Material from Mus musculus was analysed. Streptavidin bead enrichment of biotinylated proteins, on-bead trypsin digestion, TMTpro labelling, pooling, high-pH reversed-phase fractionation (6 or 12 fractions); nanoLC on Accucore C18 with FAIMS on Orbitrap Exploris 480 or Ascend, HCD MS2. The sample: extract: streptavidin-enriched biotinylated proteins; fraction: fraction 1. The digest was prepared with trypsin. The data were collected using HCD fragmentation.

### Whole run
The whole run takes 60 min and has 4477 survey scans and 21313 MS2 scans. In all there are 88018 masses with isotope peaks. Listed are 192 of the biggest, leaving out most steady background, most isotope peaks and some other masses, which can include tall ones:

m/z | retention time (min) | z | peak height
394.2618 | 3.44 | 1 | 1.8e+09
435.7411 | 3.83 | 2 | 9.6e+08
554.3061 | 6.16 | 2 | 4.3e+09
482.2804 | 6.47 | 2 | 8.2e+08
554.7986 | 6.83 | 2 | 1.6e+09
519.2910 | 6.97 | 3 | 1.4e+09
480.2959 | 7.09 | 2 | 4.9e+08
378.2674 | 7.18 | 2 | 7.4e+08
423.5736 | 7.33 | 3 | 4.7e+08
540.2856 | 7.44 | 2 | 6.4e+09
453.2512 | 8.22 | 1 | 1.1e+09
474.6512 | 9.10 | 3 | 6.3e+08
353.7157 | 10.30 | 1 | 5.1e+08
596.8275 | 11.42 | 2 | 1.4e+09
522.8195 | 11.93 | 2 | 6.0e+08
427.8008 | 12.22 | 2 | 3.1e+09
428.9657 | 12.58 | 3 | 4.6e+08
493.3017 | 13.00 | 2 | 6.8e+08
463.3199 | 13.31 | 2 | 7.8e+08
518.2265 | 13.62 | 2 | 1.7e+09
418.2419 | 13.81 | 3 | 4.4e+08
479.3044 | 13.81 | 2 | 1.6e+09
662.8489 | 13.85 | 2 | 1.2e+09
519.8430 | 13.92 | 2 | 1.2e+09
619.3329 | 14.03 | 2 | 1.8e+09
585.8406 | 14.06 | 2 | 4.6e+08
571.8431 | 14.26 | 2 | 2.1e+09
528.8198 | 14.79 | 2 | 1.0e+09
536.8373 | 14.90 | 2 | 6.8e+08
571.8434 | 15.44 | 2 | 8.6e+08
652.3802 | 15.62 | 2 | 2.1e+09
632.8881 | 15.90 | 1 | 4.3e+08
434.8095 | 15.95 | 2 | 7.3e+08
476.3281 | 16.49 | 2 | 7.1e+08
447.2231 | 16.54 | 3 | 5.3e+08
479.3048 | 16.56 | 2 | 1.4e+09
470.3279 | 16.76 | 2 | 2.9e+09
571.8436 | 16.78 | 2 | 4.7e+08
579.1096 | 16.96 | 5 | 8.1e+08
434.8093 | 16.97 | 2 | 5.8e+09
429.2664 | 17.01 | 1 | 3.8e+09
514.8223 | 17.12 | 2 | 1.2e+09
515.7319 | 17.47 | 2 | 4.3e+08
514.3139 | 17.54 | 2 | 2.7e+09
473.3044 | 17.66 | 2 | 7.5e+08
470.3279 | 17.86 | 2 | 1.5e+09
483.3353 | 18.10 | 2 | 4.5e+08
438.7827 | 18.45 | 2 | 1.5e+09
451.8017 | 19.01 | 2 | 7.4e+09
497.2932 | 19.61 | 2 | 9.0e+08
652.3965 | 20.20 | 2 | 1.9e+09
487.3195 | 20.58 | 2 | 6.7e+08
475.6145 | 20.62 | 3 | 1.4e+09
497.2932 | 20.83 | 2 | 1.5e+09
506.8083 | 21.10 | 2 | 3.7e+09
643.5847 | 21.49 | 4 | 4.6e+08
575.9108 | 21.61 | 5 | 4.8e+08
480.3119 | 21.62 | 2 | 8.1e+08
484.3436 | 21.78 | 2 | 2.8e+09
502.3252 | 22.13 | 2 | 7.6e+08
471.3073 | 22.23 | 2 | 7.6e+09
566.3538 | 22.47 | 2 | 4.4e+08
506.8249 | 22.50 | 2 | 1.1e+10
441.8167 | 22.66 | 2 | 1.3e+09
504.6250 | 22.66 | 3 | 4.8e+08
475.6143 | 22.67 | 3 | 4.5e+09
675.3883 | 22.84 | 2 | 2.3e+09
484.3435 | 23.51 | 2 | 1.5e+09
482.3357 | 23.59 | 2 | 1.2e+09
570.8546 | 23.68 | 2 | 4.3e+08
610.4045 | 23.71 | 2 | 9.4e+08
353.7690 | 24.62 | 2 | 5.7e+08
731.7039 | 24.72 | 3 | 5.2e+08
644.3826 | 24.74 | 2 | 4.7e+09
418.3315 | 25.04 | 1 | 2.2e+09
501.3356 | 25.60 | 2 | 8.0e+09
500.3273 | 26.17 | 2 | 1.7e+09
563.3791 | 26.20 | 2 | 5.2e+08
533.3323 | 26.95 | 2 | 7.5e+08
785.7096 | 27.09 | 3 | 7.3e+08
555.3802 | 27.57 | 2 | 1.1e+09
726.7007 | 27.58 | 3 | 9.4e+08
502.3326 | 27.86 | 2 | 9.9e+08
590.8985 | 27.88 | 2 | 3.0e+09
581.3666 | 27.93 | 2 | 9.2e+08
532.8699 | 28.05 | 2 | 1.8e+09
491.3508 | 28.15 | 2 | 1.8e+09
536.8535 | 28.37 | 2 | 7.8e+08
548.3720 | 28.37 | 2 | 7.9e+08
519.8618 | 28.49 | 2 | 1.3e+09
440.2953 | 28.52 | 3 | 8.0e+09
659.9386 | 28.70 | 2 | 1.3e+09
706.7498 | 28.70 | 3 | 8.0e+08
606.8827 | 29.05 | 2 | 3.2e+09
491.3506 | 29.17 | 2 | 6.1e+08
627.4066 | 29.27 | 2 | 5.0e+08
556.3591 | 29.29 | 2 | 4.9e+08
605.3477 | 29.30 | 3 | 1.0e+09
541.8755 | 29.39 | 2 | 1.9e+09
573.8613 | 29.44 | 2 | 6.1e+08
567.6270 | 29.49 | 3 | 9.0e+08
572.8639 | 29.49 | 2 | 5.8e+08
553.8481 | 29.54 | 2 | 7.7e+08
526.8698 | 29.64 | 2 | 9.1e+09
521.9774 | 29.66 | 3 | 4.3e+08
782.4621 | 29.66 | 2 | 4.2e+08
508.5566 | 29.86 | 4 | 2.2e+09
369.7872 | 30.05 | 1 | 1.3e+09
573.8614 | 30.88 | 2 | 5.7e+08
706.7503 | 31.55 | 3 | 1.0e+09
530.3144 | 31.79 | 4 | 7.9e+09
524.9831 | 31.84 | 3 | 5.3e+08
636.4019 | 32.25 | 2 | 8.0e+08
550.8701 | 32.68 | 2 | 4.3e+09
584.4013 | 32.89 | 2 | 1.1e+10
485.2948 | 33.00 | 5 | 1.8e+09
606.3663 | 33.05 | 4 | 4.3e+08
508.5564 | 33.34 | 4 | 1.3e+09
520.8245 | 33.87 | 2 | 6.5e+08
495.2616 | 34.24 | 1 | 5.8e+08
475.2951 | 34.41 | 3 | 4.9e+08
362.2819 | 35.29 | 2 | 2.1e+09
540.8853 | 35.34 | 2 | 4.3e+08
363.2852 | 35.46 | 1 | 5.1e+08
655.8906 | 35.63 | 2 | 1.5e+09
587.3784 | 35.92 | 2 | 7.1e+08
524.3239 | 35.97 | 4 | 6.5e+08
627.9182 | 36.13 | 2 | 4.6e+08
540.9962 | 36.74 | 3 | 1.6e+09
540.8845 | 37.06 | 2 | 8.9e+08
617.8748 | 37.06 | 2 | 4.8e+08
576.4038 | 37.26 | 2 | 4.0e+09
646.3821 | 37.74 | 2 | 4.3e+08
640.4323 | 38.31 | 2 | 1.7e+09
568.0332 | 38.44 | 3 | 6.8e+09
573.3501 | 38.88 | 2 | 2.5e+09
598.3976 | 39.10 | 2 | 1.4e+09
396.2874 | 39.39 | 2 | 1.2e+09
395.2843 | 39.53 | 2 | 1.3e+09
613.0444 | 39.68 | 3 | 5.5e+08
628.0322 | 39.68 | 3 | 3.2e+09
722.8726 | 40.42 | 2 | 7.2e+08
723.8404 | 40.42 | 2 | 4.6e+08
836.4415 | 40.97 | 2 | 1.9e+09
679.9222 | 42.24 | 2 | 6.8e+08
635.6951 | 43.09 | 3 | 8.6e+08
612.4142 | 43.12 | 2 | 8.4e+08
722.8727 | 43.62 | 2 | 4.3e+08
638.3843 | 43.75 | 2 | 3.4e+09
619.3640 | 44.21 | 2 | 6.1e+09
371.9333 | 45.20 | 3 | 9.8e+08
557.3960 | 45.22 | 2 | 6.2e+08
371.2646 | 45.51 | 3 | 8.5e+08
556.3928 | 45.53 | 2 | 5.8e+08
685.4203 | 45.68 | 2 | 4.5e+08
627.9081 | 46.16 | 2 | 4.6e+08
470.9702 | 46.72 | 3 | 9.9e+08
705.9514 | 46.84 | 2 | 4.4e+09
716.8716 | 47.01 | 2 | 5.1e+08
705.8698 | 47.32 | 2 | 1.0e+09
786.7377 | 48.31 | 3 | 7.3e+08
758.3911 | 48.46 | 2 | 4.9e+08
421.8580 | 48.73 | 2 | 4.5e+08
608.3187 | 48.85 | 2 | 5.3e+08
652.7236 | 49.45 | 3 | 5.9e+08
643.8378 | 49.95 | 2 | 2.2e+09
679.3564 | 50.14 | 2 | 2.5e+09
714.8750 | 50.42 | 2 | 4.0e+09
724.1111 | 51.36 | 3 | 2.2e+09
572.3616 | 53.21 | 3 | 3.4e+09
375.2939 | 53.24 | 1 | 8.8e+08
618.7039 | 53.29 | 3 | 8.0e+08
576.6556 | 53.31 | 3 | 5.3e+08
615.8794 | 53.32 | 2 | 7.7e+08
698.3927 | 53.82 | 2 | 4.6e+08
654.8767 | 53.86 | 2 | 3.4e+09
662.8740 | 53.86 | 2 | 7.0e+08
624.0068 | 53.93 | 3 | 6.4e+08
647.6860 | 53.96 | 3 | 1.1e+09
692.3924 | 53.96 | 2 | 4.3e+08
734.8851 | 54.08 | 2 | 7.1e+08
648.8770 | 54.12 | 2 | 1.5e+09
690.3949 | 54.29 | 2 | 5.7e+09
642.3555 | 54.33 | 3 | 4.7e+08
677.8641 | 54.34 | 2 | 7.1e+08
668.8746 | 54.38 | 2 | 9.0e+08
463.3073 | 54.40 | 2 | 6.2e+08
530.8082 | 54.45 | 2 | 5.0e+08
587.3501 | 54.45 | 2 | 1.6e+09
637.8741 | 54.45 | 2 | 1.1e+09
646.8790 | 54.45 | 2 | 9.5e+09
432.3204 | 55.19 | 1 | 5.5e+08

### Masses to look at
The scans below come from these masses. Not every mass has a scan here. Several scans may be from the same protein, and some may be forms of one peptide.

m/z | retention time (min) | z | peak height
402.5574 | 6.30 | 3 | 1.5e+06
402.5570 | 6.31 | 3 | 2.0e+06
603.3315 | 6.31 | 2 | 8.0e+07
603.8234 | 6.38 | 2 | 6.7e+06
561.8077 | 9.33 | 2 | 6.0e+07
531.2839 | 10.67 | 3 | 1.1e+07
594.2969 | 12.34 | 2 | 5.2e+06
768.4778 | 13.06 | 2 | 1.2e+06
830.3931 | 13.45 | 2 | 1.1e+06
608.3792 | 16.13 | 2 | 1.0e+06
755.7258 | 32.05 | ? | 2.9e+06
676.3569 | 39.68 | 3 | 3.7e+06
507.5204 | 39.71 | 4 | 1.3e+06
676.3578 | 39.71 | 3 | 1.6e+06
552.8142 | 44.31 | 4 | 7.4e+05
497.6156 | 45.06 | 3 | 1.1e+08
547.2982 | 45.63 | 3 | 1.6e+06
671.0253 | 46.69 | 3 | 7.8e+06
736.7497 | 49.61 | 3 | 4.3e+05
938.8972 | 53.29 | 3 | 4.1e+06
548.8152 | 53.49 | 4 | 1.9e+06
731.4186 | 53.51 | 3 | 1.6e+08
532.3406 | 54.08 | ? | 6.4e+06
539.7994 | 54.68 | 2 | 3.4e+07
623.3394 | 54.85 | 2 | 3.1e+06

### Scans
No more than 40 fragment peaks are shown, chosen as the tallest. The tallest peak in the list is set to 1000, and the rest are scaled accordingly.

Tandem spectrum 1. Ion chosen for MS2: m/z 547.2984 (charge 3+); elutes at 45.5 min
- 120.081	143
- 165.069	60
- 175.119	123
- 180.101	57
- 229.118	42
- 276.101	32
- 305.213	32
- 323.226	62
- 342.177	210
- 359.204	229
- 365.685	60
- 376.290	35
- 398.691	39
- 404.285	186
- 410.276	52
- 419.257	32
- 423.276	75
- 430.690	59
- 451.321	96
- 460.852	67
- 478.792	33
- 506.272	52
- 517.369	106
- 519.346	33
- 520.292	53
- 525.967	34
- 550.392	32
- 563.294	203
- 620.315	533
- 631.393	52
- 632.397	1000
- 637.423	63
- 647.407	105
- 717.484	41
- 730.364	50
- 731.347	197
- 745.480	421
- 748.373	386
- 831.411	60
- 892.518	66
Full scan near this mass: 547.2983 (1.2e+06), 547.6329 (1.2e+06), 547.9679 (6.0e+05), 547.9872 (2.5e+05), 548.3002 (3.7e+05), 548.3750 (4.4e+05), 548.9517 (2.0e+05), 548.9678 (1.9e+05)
Suggested sequence: [TMTpro]-VLDLM[Oxidation]QGGFPSR, 0.99
From: Unconventional myosin-VI (Myo6, Q64331)
Peak identities: 175.119 y1 +R, 359.204 y3 +PS, 506.272 y4 +F, 563.294 y5 +G, 620.315 y6 +G, 748.373 y7 +Q, 404.285 b1 +[TMTpro]-V, 517.369 b2 +L, 632.397 b3 +D, 745.480 b4 +L, 892.518 b5 +M[Oxidation], 342.177 y3-NH3, 730.364 y7-H2O, 731.347 y7-NH3, 365.685 y7-H2O++, 831.411 y8-CH4SO, 376.290 a1, 717.484 a4, 525.967 precursor-CH4SO+++, 229.118 int. LD, 276.101 int. M[Oxidation]Q, 120.081 Imm-F, 305.213 whole tag

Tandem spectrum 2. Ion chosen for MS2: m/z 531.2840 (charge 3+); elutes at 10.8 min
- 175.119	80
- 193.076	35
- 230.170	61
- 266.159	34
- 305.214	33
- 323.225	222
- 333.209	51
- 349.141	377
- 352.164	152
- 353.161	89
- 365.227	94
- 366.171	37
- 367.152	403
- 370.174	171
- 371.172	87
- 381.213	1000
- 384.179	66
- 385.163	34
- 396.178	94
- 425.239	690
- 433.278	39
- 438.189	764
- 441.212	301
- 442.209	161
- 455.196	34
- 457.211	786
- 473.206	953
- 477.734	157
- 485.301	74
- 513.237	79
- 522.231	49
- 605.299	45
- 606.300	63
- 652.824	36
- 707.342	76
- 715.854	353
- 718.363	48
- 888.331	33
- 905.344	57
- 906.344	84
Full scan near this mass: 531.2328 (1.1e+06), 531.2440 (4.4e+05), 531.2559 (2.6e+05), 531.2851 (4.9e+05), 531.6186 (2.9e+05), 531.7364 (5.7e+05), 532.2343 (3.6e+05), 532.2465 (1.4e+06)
Suggested sequence: [TMTpro]-QQEEEAERLR, 0.90
From: Unconventional myosin-VI (Myo6, Q64331)
Peak identities: 175.119 y1 +R, 433.278 b1 +[TMTpro]-Q, 652.824 b8++, 305.214 whole tag

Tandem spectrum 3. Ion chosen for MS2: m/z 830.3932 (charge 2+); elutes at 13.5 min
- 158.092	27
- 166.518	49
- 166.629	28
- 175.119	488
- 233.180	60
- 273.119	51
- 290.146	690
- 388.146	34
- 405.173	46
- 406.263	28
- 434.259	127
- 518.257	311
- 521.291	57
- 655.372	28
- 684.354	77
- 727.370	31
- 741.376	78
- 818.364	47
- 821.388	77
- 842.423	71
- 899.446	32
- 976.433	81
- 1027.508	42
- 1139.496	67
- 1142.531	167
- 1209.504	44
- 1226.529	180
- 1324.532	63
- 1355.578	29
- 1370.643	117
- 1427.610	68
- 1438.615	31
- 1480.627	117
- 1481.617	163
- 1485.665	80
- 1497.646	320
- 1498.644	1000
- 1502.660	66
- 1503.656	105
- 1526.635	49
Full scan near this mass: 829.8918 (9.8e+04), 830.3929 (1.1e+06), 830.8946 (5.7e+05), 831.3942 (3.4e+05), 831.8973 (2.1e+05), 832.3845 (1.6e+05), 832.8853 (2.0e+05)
Suggested sequence: [TMTpro]-ESYGTGQDIDDR, 0.99
From: Unconventional myosin-VI (Myo6, Q64331)
Peak identities: 175.119 y1 +R, 290.146 y2 +D, 405.173 y3 +D, 518.257 y4 +I, 818.364 y7 +GQD, 976.433 y9 +GT, 1139.496 y10 +Y, 1226.529 y11 +S, 434.259 b1 +[TMTpro]-E, 521.291 b2 +S, 684.354 b3 +Y, 741.376 b4 +G, 842.423 b5 +T, 899.446 b6 +G, 1027.508 b7 +Q, 1142.531 b8 +D, 1370.643 b10 +ID, 1485.665 b11 +D, 158.092 y1-NH3, 273.119 y2-NH3, 388.146 y3-NH3, 1209.504 y11-NH3, 406.263 a1, 821.388 precursor-H2O++

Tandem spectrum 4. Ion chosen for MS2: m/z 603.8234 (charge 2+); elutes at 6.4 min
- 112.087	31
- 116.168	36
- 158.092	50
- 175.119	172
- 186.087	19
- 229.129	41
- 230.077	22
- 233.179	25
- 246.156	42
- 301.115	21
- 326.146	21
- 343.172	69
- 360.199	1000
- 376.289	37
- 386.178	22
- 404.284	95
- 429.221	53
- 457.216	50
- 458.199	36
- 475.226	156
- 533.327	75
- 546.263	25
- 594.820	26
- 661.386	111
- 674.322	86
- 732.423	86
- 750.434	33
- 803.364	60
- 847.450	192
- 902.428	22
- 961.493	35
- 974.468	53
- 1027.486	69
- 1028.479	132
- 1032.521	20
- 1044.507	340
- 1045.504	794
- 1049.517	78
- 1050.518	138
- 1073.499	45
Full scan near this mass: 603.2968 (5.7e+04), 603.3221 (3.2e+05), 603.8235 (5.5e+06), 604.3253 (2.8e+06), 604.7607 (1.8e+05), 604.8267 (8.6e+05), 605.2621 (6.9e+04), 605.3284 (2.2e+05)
Suggested sequence: [TMTpro]-VEQAN[Deamidated]NAR, 0.99
From: Unconventional myosin-VI (Myo6, Q64331)
Peak identities: 175.119 y1 +R, 246.156 y2 +A, 360.199 y3 +N, 475.226 y4 +N[Deamidated], 546.263 y5 +A, 674.322 y6 +Q, 803.364 y7 +E, 404.284 b1 +[TMTpro]-V, 533.327 b2 +E, 661.386 b3 +Q, 732.423 b4 +A, 847.450 b5 +N[Deamidated], 961.493 b6 +N, 1032.521 b7 +A, 158.092 y1-NH3, 229.129 y2-NH3, 343.172 y3-NH3, 457.216 y4-H2O, 458.199 y4-NH3, 376.289 a1, 594.820 precursor-H2O++, 186.087 int. NA, 230.077 int. N[Deamidated]N, 301.115 int. AN[Deamidated]N, 112.087 Imm-R-NH3

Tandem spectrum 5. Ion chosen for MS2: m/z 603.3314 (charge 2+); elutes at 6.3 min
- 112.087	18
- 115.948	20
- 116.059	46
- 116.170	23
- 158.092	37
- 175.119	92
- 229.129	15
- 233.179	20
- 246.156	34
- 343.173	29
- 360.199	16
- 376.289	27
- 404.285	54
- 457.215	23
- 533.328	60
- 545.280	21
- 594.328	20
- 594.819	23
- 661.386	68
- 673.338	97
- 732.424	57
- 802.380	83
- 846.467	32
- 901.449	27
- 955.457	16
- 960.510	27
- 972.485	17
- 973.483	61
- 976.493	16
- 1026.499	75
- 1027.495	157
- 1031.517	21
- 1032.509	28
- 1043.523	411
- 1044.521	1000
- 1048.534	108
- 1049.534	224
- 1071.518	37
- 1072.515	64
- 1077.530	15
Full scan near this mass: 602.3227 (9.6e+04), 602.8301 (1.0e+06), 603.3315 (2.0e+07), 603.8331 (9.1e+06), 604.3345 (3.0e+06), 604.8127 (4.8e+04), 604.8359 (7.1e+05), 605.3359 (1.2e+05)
Relative to scan 4, this peptide measures about 0.98 Da lighter. The peaks in common include that scan's b1, b2, b3, b4, y1, y2 and y3. Shifted by that mass: scan 4's b5 to 846.467, b6 to 960.510, y5 to 545.280, y6 to 673.338, y7 to 802.380.
Suggested sequence: [TMTpro]-VEQANNAR, 0.99
From: Unconventional myosin-VI (Myo6, Q64331)
Peak identities: 175.119 y1 +R, 246.156 y2 +A, 360.199 y3 +N, 545.280 y5 +AN, 673.338 y6 +Q, 802.380 y7 +E, 404.285 b1 +[TMTpro]-V, 533.328 b2 +E, 661.386 b3 +Q, 732.424 b4 +A, 846.467 b5 +N, 960.510 b6 +N, 158.092 y1-NH3, 229.129 y2-NH3, 343.173 y3-NH3, 457.215 y4-NH3, 376.289 a1, 594.328 precursor-H2O++, 594.819 precursor-NH3++, 112.087 Imm-R-NH3

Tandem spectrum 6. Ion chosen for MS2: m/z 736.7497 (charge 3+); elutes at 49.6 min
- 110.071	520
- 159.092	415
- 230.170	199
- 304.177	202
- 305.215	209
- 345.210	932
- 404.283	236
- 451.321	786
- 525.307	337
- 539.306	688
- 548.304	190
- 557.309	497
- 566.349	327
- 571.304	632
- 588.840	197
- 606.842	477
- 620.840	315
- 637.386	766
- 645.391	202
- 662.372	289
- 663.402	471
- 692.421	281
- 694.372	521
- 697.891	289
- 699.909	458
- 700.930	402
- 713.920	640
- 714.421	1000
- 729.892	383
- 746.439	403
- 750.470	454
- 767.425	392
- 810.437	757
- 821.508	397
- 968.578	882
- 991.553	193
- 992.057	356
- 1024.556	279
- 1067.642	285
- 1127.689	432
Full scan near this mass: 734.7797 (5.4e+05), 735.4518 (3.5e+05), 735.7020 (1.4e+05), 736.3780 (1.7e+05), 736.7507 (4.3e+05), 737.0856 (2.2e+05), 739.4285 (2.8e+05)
Suggested sequence: [TMTpro]-SLGTM[Oxidation]PPHVFAIADK[TMTpro], 0.99
From: Unconventional myosin-VI (Myo6, Q64331)
Peak identities: 451.321 y1 +K[TMTpro], 566.349 y2 +D, 637.386 y3 +A, 750.470 y4 +I, 821.508 y5 +A, 968.578 y6 +F, 1067.642 y7 +V, 699.909 y10++ +PPH, 663.402 b4, 810.437 b5 +M[Oxidation], 571.304 b8++ +PPH, 620.840 b9++ +V, 694.372 b10++ +F, 729.892 b11++ +A, 645.391 b4-H2O, 746.439 b5-CH4SO, 110.071 Imm-H, 305.215 whole tag

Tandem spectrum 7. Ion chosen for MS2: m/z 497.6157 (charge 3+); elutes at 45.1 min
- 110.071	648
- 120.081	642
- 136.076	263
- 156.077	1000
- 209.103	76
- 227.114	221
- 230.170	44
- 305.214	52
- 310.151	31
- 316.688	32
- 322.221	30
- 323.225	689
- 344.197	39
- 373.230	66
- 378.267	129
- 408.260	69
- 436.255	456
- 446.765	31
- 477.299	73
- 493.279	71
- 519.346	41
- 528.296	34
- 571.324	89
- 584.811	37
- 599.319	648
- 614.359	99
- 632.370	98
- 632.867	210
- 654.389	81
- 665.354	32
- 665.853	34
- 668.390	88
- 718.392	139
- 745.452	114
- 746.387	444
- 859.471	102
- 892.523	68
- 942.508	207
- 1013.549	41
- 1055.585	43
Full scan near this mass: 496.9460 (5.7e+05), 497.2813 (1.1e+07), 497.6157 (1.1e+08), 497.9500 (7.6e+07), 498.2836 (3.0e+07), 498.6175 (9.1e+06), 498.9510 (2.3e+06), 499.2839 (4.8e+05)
Suggested sequence: [TMTpro]-MLPVPPPEVHA, 0.40 or other, 0.60
From: Glutathione S-transferase theta-2 (Gstt2, Q61133), if the peptide is right
Peak identities: 227.114 y2 +HA, 746.387 y7, 942.508 y9 +PV, 1055.585 y10 +L, 528.296 y10++, 436.255 b1 +[TMTpro]-M, 745.452 b4 +LPV, 209.103 y2-H2O, 408.260 a1, 110.071 Imm-H, 305.214 whole tag

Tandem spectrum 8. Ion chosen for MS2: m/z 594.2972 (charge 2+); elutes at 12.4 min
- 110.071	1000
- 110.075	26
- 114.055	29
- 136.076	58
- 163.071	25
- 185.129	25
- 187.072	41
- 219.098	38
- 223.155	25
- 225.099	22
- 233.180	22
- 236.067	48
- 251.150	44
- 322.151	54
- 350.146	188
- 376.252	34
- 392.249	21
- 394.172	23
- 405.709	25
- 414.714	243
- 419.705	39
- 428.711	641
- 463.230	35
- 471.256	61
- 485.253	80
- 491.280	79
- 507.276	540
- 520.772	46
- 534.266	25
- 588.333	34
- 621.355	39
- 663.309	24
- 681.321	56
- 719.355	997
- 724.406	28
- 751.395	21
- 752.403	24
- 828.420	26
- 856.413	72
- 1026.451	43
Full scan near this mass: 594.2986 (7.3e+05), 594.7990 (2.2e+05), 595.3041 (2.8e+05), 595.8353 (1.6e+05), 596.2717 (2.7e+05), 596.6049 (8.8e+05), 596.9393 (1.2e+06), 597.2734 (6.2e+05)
Suggested sequence: [TMTpro]-SDPDHLAE, 0.95
From: Unconventional myosin-VI (Myo6, Q64331)
Peak identities: 219.098 y2 +AE, 681.321 y6, 392.249 b1 +[TMTpro]-S, 507.276 b2 +D, 719.355 b4 +PD, 856.413 b5 +H, 428.711 b5++, 485.253 b6++ +L, 520.772 b7++ +A, 663.309 y6-H2O, 419.705 b5-H2O++, 828.420 a5, 185.129 int. LA, 223.155 int. HL-CO, 251.150 int. HL, 350.146 int. PDH, 463.230 int. PDHL, 534.266 int. PDHLA, 110.071 Imm-H

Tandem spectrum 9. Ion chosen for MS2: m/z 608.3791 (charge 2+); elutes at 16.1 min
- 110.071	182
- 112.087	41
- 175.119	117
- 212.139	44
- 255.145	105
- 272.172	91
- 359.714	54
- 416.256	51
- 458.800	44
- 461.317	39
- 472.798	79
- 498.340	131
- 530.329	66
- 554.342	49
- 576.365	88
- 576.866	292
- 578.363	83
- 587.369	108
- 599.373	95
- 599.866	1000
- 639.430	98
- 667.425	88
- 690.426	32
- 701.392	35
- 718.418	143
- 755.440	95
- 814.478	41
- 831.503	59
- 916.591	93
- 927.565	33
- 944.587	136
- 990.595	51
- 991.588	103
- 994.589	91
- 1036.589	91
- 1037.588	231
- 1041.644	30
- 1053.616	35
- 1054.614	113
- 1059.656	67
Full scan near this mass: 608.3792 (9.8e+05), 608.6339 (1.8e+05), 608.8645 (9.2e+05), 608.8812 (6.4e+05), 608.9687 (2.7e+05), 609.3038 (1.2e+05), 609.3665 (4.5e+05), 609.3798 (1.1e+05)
Suggested sequence: [TMTpro]-RGAEILPR, 0.98
From: Unconventional myosin-VI (Myo6, Q64331)
Peak identities: 175.119 y1 +R, 272.172 y2 +P, 498.340 y4 +IL, 755.440 y7 +GAE, 461.317 b1 +[TMTpro]-R, 718.418 b4 +GAE, 359.714 b4++, 831.503 b5 +I, 416.256 b5++, 944.587 b6 +L, 472.798 b6++, 1041.644 b7 +P, 255.145 y2-NH3, 701.392 b4-NH3, 814.478 b5-NH3, 927.565 b6-NH3, 690.426 a4, 916.591 a6, 599.373 precursor-H2O++, 599.866 precursor-NH3++, 112.087 Imm-R-NH3

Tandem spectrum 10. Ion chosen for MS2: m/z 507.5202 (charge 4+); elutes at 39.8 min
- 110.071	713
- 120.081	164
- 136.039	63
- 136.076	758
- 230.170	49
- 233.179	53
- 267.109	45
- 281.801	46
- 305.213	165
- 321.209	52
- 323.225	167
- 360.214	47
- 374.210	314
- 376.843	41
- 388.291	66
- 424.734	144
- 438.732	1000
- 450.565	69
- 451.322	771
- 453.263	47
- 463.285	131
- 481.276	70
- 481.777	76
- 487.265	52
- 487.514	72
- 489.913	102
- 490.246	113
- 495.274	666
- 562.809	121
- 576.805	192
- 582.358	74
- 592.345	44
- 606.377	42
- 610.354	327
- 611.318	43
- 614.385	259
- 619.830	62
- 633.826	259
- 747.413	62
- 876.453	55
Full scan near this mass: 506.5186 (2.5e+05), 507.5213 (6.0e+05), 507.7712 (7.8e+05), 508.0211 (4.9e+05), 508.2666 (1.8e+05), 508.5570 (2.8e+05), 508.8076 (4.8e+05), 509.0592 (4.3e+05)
Suggested sequence: [TMTpro]-ASFHELYNM[Oxidation]YK[TMTpro], 0.99
From: Unconventional myosin-VI (Myo6, Q64331)
Peak identities: 451.322 y1 +K[TMTpro], 614.385 y2 +Y, 463.285 b2 +[TMTpro]-AS, 610.354 b3 +F, 747.413 b4 +H, 374.210 b4++, 876.453 b5 +E, 438.732 b5++, 495.274 b6++ +L, 576.805 b7++ +Y, 633.826 b8++ +N, 592.345 b3-H2O, 582.358 a3, 267.109 int. HE, 110.071 Imm-H, 120.081 Imm-F, 136.076 Imm-Y, 305.213 whole tag

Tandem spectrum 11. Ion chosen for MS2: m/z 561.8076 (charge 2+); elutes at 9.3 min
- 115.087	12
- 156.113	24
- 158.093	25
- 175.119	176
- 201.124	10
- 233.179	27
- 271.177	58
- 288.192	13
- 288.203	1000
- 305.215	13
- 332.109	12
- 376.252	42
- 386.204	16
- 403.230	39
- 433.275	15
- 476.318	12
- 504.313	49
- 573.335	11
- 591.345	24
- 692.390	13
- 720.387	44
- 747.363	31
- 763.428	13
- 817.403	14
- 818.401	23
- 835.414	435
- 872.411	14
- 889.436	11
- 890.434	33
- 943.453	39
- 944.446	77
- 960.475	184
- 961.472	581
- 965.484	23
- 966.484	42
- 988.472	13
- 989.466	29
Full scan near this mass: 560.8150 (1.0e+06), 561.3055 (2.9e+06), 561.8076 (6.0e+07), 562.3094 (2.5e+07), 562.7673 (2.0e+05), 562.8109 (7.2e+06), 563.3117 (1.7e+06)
Suggested sequence: [TMTpro]-AGASEDIR, 0.99
From: Unconventional myosin-VI (Myo6, Q64331)
Peak identities: 175.119 y1 +R, 288.203 y2 +I, 403.230 y3 +D, 747.363 y7, 376.252 b1 +[TMTpro]-A, 433.275 b2 +G, 504.313 b3 +A, 591.345 b4 +S, 720.387 b5 +E, 835.414 b6 +D, 158.093 y1-NH3, 271.177 y2-NH3, 386.204 y3-NH3, 573.335 b4-H2O, 817.403 b6-H2O, 476.318 a3, 692.390 a5, 332.109 int. SED, 305.215 whole tag

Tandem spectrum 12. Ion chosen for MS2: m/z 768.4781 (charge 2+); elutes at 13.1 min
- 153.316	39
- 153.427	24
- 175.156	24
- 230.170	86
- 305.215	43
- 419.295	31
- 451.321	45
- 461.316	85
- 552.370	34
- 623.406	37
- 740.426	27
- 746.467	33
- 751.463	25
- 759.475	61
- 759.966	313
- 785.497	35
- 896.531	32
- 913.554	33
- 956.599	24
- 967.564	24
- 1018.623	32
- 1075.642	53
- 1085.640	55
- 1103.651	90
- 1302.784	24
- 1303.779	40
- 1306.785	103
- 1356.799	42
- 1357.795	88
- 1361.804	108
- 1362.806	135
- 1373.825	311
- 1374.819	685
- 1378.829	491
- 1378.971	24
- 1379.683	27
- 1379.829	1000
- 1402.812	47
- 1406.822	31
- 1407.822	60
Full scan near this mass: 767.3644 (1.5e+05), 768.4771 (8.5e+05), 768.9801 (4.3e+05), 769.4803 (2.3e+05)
Suggested sequence: [TMTpro]-RGPAVQATK[TMTpro], 0.99
From: Unconventional myosin-VI (Myo6, Q64331)
Peak identities: 451.321 y1 +K[TMTpro], 552.370 y2 +T, 623.406 y3 +A, 751.463 y4 +Q, 1018.623 y7 +PAV, 1075.642 y8 +G, 461.316 b1 +[TMTpro]-R, 785.497 b5, 913.554 b6 +Q, 1085.640 b8 +AT, 896.531 b6-NH3, 967.564 b7-NH3, 759.475 precursor-H2O++, 759.966 precursor-NH3++, 305.215 whole tag

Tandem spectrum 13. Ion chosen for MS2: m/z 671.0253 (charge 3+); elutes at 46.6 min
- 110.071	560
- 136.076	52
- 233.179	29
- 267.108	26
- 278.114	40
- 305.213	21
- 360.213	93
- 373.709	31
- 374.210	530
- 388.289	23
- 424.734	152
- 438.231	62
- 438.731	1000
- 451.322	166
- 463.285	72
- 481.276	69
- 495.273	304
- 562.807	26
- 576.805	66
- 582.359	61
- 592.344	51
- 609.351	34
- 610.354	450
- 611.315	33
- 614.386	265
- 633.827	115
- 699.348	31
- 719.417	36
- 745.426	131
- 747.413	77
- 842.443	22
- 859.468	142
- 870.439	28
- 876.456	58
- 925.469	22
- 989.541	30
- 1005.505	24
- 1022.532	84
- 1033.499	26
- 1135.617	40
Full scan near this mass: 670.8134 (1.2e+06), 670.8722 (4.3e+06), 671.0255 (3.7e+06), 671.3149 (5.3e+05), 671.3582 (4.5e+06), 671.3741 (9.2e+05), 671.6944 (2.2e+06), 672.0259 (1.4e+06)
Compared with scan 10, this peptide measures about 16.00 Da lighter. Shared peaks include scan 10's b4++, b5, b5++, b6++, b7++, b8++, y1 and y2.
Suggested sequence: [TMTpro]-ASFHELYNMYK[TMTpro], 0.99
From: Unconventional myosin-VI (Myo6, Q64331)
Peak identities: 451.322 y1 +K[TMTpro], 614.386 y2 +Y, 745.426 y3 +M, 859.468 y4 +N, 1022.532 y5 +Y, 1135.617 y6 +L, 463.285 b2 +[TMTpro]-AS, 610.354 b3 +F, 747.413 b4 +H, 374.210 b4++, 876.456 b5 +E, 438.731 b5++, 989.541 b6 +L, 495.273 b6++, 576.805 b7++ +Y, 633.827 b8++ +N, 699.348 b9++ +M, 842.443 y4-NH3, 1005.505 y5-NH3, 592.344 b3-H2O, 582.359 a3, 719.417 a4, 267.108 int. HE, 278.114 int. YN, 110.071 Imm-H, 136.076 Imm-Y, 305.213 whole tag

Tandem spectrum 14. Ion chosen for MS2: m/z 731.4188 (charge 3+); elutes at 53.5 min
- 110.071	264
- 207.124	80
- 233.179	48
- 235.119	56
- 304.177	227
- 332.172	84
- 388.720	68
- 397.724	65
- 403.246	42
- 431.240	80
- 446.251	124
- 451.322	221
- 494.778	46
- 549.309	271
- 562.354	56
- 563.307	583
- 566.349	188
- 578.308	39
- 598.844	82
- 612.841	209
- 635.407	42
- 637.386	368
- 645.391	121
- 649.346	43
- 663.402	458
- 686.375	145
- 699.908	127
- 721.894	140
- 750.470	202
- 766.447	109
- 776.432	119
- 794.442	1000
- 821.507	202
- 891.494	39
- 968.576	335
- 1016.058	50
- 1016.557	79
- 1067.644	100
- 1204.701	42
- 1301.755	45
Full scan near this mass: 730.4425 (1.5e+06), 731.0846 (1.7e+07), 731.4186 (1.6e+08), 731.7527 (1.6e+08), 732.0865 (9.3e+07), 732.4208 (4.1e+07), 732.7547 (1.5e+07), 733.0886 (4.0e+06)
Against scan 6, this peptide measures about 15.99 Da lighter. Shared peaks include scan 6's y1, y2, y3, y4, y5, y6, y7 and y10++. Moved by the same mass, divided by the ion's charge: scan 6's b5 to 794.442, b8++ to 563.307, b9++ to 612.841, b10++ to 686.375, b11++ to 721.894.
Suggested sequence: [TMTpro]-SLGTMPPHVFAIADK[TMTpro], 0.99
From: Unconventional myosin-VI (Myo6, Q64331)
Peak identities: 451.322 y1 +K[TMTpro], 566.349 y2 +D, 637.386 y3 +A, 750.470 y4 +I, 821.507 y5 +A, 968.576 y6 +F, 1067.644 y7 +V, 1204.701 y8 +H, 1301.755 y9 +P, 699.908 y10++ +P, 562.354 b3 +[TMTpro]-SLG, 663.402 b4 +T, 794.442 b5 +M, 891.494 b6 +P, 563.307 b8++ +PH, 612.841 b9++ +V, 686.375 b10++ +F, 721.894 b11++ +A, 645.391 b4-H2O, 776.432 b5-H2O, 635.407 a4, 766.447 a5, 207.124 int. PH-CO, 235.119 int. PH, 332.172 int. PPH, 431.240 int. PPHV, 578.308 int. PPHVF, 649.346 int. PPHVFA, 110.071 Imm-H

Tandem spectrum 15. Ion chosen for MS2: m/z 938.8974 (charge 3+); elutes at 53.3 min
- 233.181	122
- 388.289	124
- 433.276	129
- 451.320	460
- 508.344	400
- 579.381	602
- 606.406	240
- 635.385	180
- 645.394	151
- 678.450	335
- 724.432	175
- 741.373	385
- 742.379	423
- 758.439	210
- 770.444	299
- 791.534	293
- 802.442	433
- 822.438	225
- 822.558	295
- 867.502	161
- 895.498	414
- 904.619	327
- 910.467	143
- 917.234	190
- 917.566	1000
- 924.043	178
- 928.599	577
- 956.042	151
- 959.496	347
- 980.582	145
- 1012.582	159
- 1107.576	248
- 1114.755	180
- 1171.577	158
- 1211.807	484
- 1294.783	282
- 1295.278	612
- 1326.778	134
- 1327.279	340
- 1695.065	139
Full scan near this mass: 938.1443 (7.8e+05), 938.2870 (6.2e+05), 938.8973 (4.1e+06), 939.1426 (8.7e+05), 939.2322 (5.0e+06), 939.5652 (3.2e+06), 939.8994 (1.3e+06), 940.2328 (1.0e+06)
Suggested sequence: [TMTpro]-QM[Oxidation]ELHPDK[TMTpro]PPILLVAGK[TMTpro], 0.99
From: Unconventional myosin-VI (Myo6, Q64331)
Peak identities: 451.320 y1 +K[TMTpro], 508.344 y2 +G, 579.381 y3 +A, 678.450 y4 +V, 791.534 y5 +L, 904.619 y6 +L, 1114.755 y8 +PI, 1211.807 y9 +P, 606.406 y9++, 822.558 y10++ +K[TMTpro], 928.599 y12++ +PD, 433.276 b1 +[TMTpro]-Q, 822.438 b4 +M[Oxidation]EL, 959.496 b5 +H, 1171.577 b7 +PD, 802.442 b8++ +K[TMTpro], 956.042 b11++ +PPI, 1012.582 b12++ +L, 758.439 b4-CH4SO, 895.498 b5-CH4SO, 1107.576 b7-CH4SO, 917.566 precursor-CH4SO+++, 645.394 int. PDK[TMTpro]

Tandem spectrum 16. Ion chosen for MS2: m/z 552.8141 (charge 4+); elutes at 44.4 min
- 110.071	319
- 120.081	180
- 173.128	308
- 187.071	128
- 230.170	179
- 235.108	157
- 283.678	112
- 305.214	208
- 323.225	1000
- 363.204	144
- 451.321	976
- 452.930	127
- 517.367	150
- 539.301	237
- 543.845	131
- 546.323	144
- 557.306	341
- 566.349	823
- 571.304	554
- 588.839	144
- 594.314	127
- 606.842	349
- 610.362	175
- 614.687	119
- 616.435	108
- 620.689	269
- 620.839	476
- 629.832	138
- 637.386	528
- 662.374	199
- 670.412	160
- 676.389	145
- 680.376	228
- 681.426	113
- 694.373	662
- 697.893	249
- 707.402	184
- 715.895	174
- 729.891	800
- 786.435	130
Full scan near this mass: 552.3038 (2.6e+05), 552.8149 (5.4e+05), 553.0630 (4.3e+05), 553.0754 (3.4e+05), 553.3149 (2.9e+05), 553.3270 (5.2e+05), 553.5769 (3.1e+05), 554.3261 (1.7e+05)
The same neutral mass as scan 6, in a different charge state, but 5 min earlier. Shared peaks include that scan's b8++, b9++, b10++, b11++, y1, y2 and y3.
Suggested sequence: [TMTpro]-SLGTM[Oxidation]PPHVFAIADK[TMTpro], 0.50 or [TMTpro]-SLGTMPP[Oxidation]HVFAIADK[TMTpro], 0.20 or [TMTpro]-SLGTMP[Oxidation]PHVFAIADK[TMTpro], 0.20 or [TMTpro]-SLGTMPPH[Oxidation]VFAIADK[TMTpro], 0.05
From: Unconventional myosin-VI (Myo6, Q64331)
Peak identities (top candidate): 451.321 y1 +K[TMTpro], 566.349 y2 +D, 283.678 y2++, 637.386 y3 +A, 571.304 b8++, 620.839 b9++ +V, 694.373 b10++ +F, 729.891 b11++ +A, 786.435 b12++ +I, 187.071 int. AD, 110.071 Imm-H, 120.081 Imm-F, 305.214 whole tag

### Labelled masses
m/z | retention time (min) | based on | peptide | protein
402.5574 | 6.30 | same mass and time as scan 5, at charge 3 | [TMTpro]-VEQANNAR | Myo6
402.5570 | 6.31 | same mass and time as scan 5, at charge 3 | [TMTpro]-VEQANNAR | Myo6
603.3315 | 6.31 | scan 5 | [TMTpro]-VEQANNAR | Myo6
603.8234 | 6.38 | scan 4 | [TMTpro]-VEQAN[Deamidated]NAR | Myo6
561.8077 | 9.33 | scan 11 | [TMTpro]-AGASEDIR | Myo6
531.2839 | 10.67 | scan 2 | [TMTpro]-QQEEEAERLR | Myo6
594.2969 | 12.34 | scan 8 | [TMTpro]-SDPDHLAE | Myo6
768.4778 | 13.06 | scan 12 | [TMTpro]-RGPAVQATK[TMTpro] | Myo6
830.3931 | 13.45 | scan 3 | [TMTpro]-ESYGTGQDIDDR | Myo6
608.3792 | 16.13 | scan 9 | [TMTpro]-RGAEILPR | Myo6
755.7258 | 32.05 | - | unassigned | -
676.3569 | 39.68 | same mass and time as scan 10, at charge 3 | [TMTpro]-ASFHELYNM[Oxidation]YK[TMTpro] | Myo6
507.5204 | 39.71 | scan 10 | [TMTpro]-ASFHELYNM[Oxidation]YK[TMTpro] | Myo6
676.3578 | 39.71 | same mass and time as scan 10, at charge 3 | [TMTpro]-ASFHELYNM[Oxidation]YK[TMTpro] | Myo6
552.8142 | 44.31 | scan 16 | [TMTpro]-SLGTM[Oxidation]PPHVFAIADK[TMTpro] (site uncertain) | Myo6
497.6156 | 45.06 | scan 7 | [TMTpro]-MLPVPPPEVHA (only a guess) | Gstt2, if the peptide is right
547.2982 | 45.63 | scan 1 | [TMTpro]-VLDLM[Oxidation]QGGFPSR | Myo6
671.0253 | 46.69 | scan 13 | [TMTpro]-ASFHELYNMYK[TMTpro] | Myo6
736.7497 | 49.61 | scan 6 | [TMTpro]-SLGTM[Oxidation]PPHVFAIADK[TMTpro] | Myo6
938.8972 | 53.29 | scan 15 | [TMTpro]-QM[Oxidation]ELHPDK[TMTpro]PPILLVAGK[TMTpro] | Myo6
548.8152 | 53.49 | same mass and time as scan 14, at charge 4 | [TMTpro]-SLGTMPPHVFAIADK[TMTpro] | Myo6
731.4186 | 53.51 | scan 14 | [TMTpro]-SLGTMPPHVFAIADK[TMTpro] | Myo6
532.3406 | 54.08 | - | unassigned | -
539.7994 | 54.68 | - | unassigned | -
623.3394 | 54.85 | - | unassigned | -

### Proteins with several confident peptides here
- Scans 1, 2, 3, 4, 5, 6, 8, 9, 10, 11, 12, 13, 14, 15 and 16: 11 peptides of Unconventional myosin-VI (Myo6, Q64331). These scans cover residues 119-133, 170-181, 253-260, 413-420, 697-719, 772-779, 918-927, 1036-1044, 1182-1198 and 1217-1224 of its 1262 residues.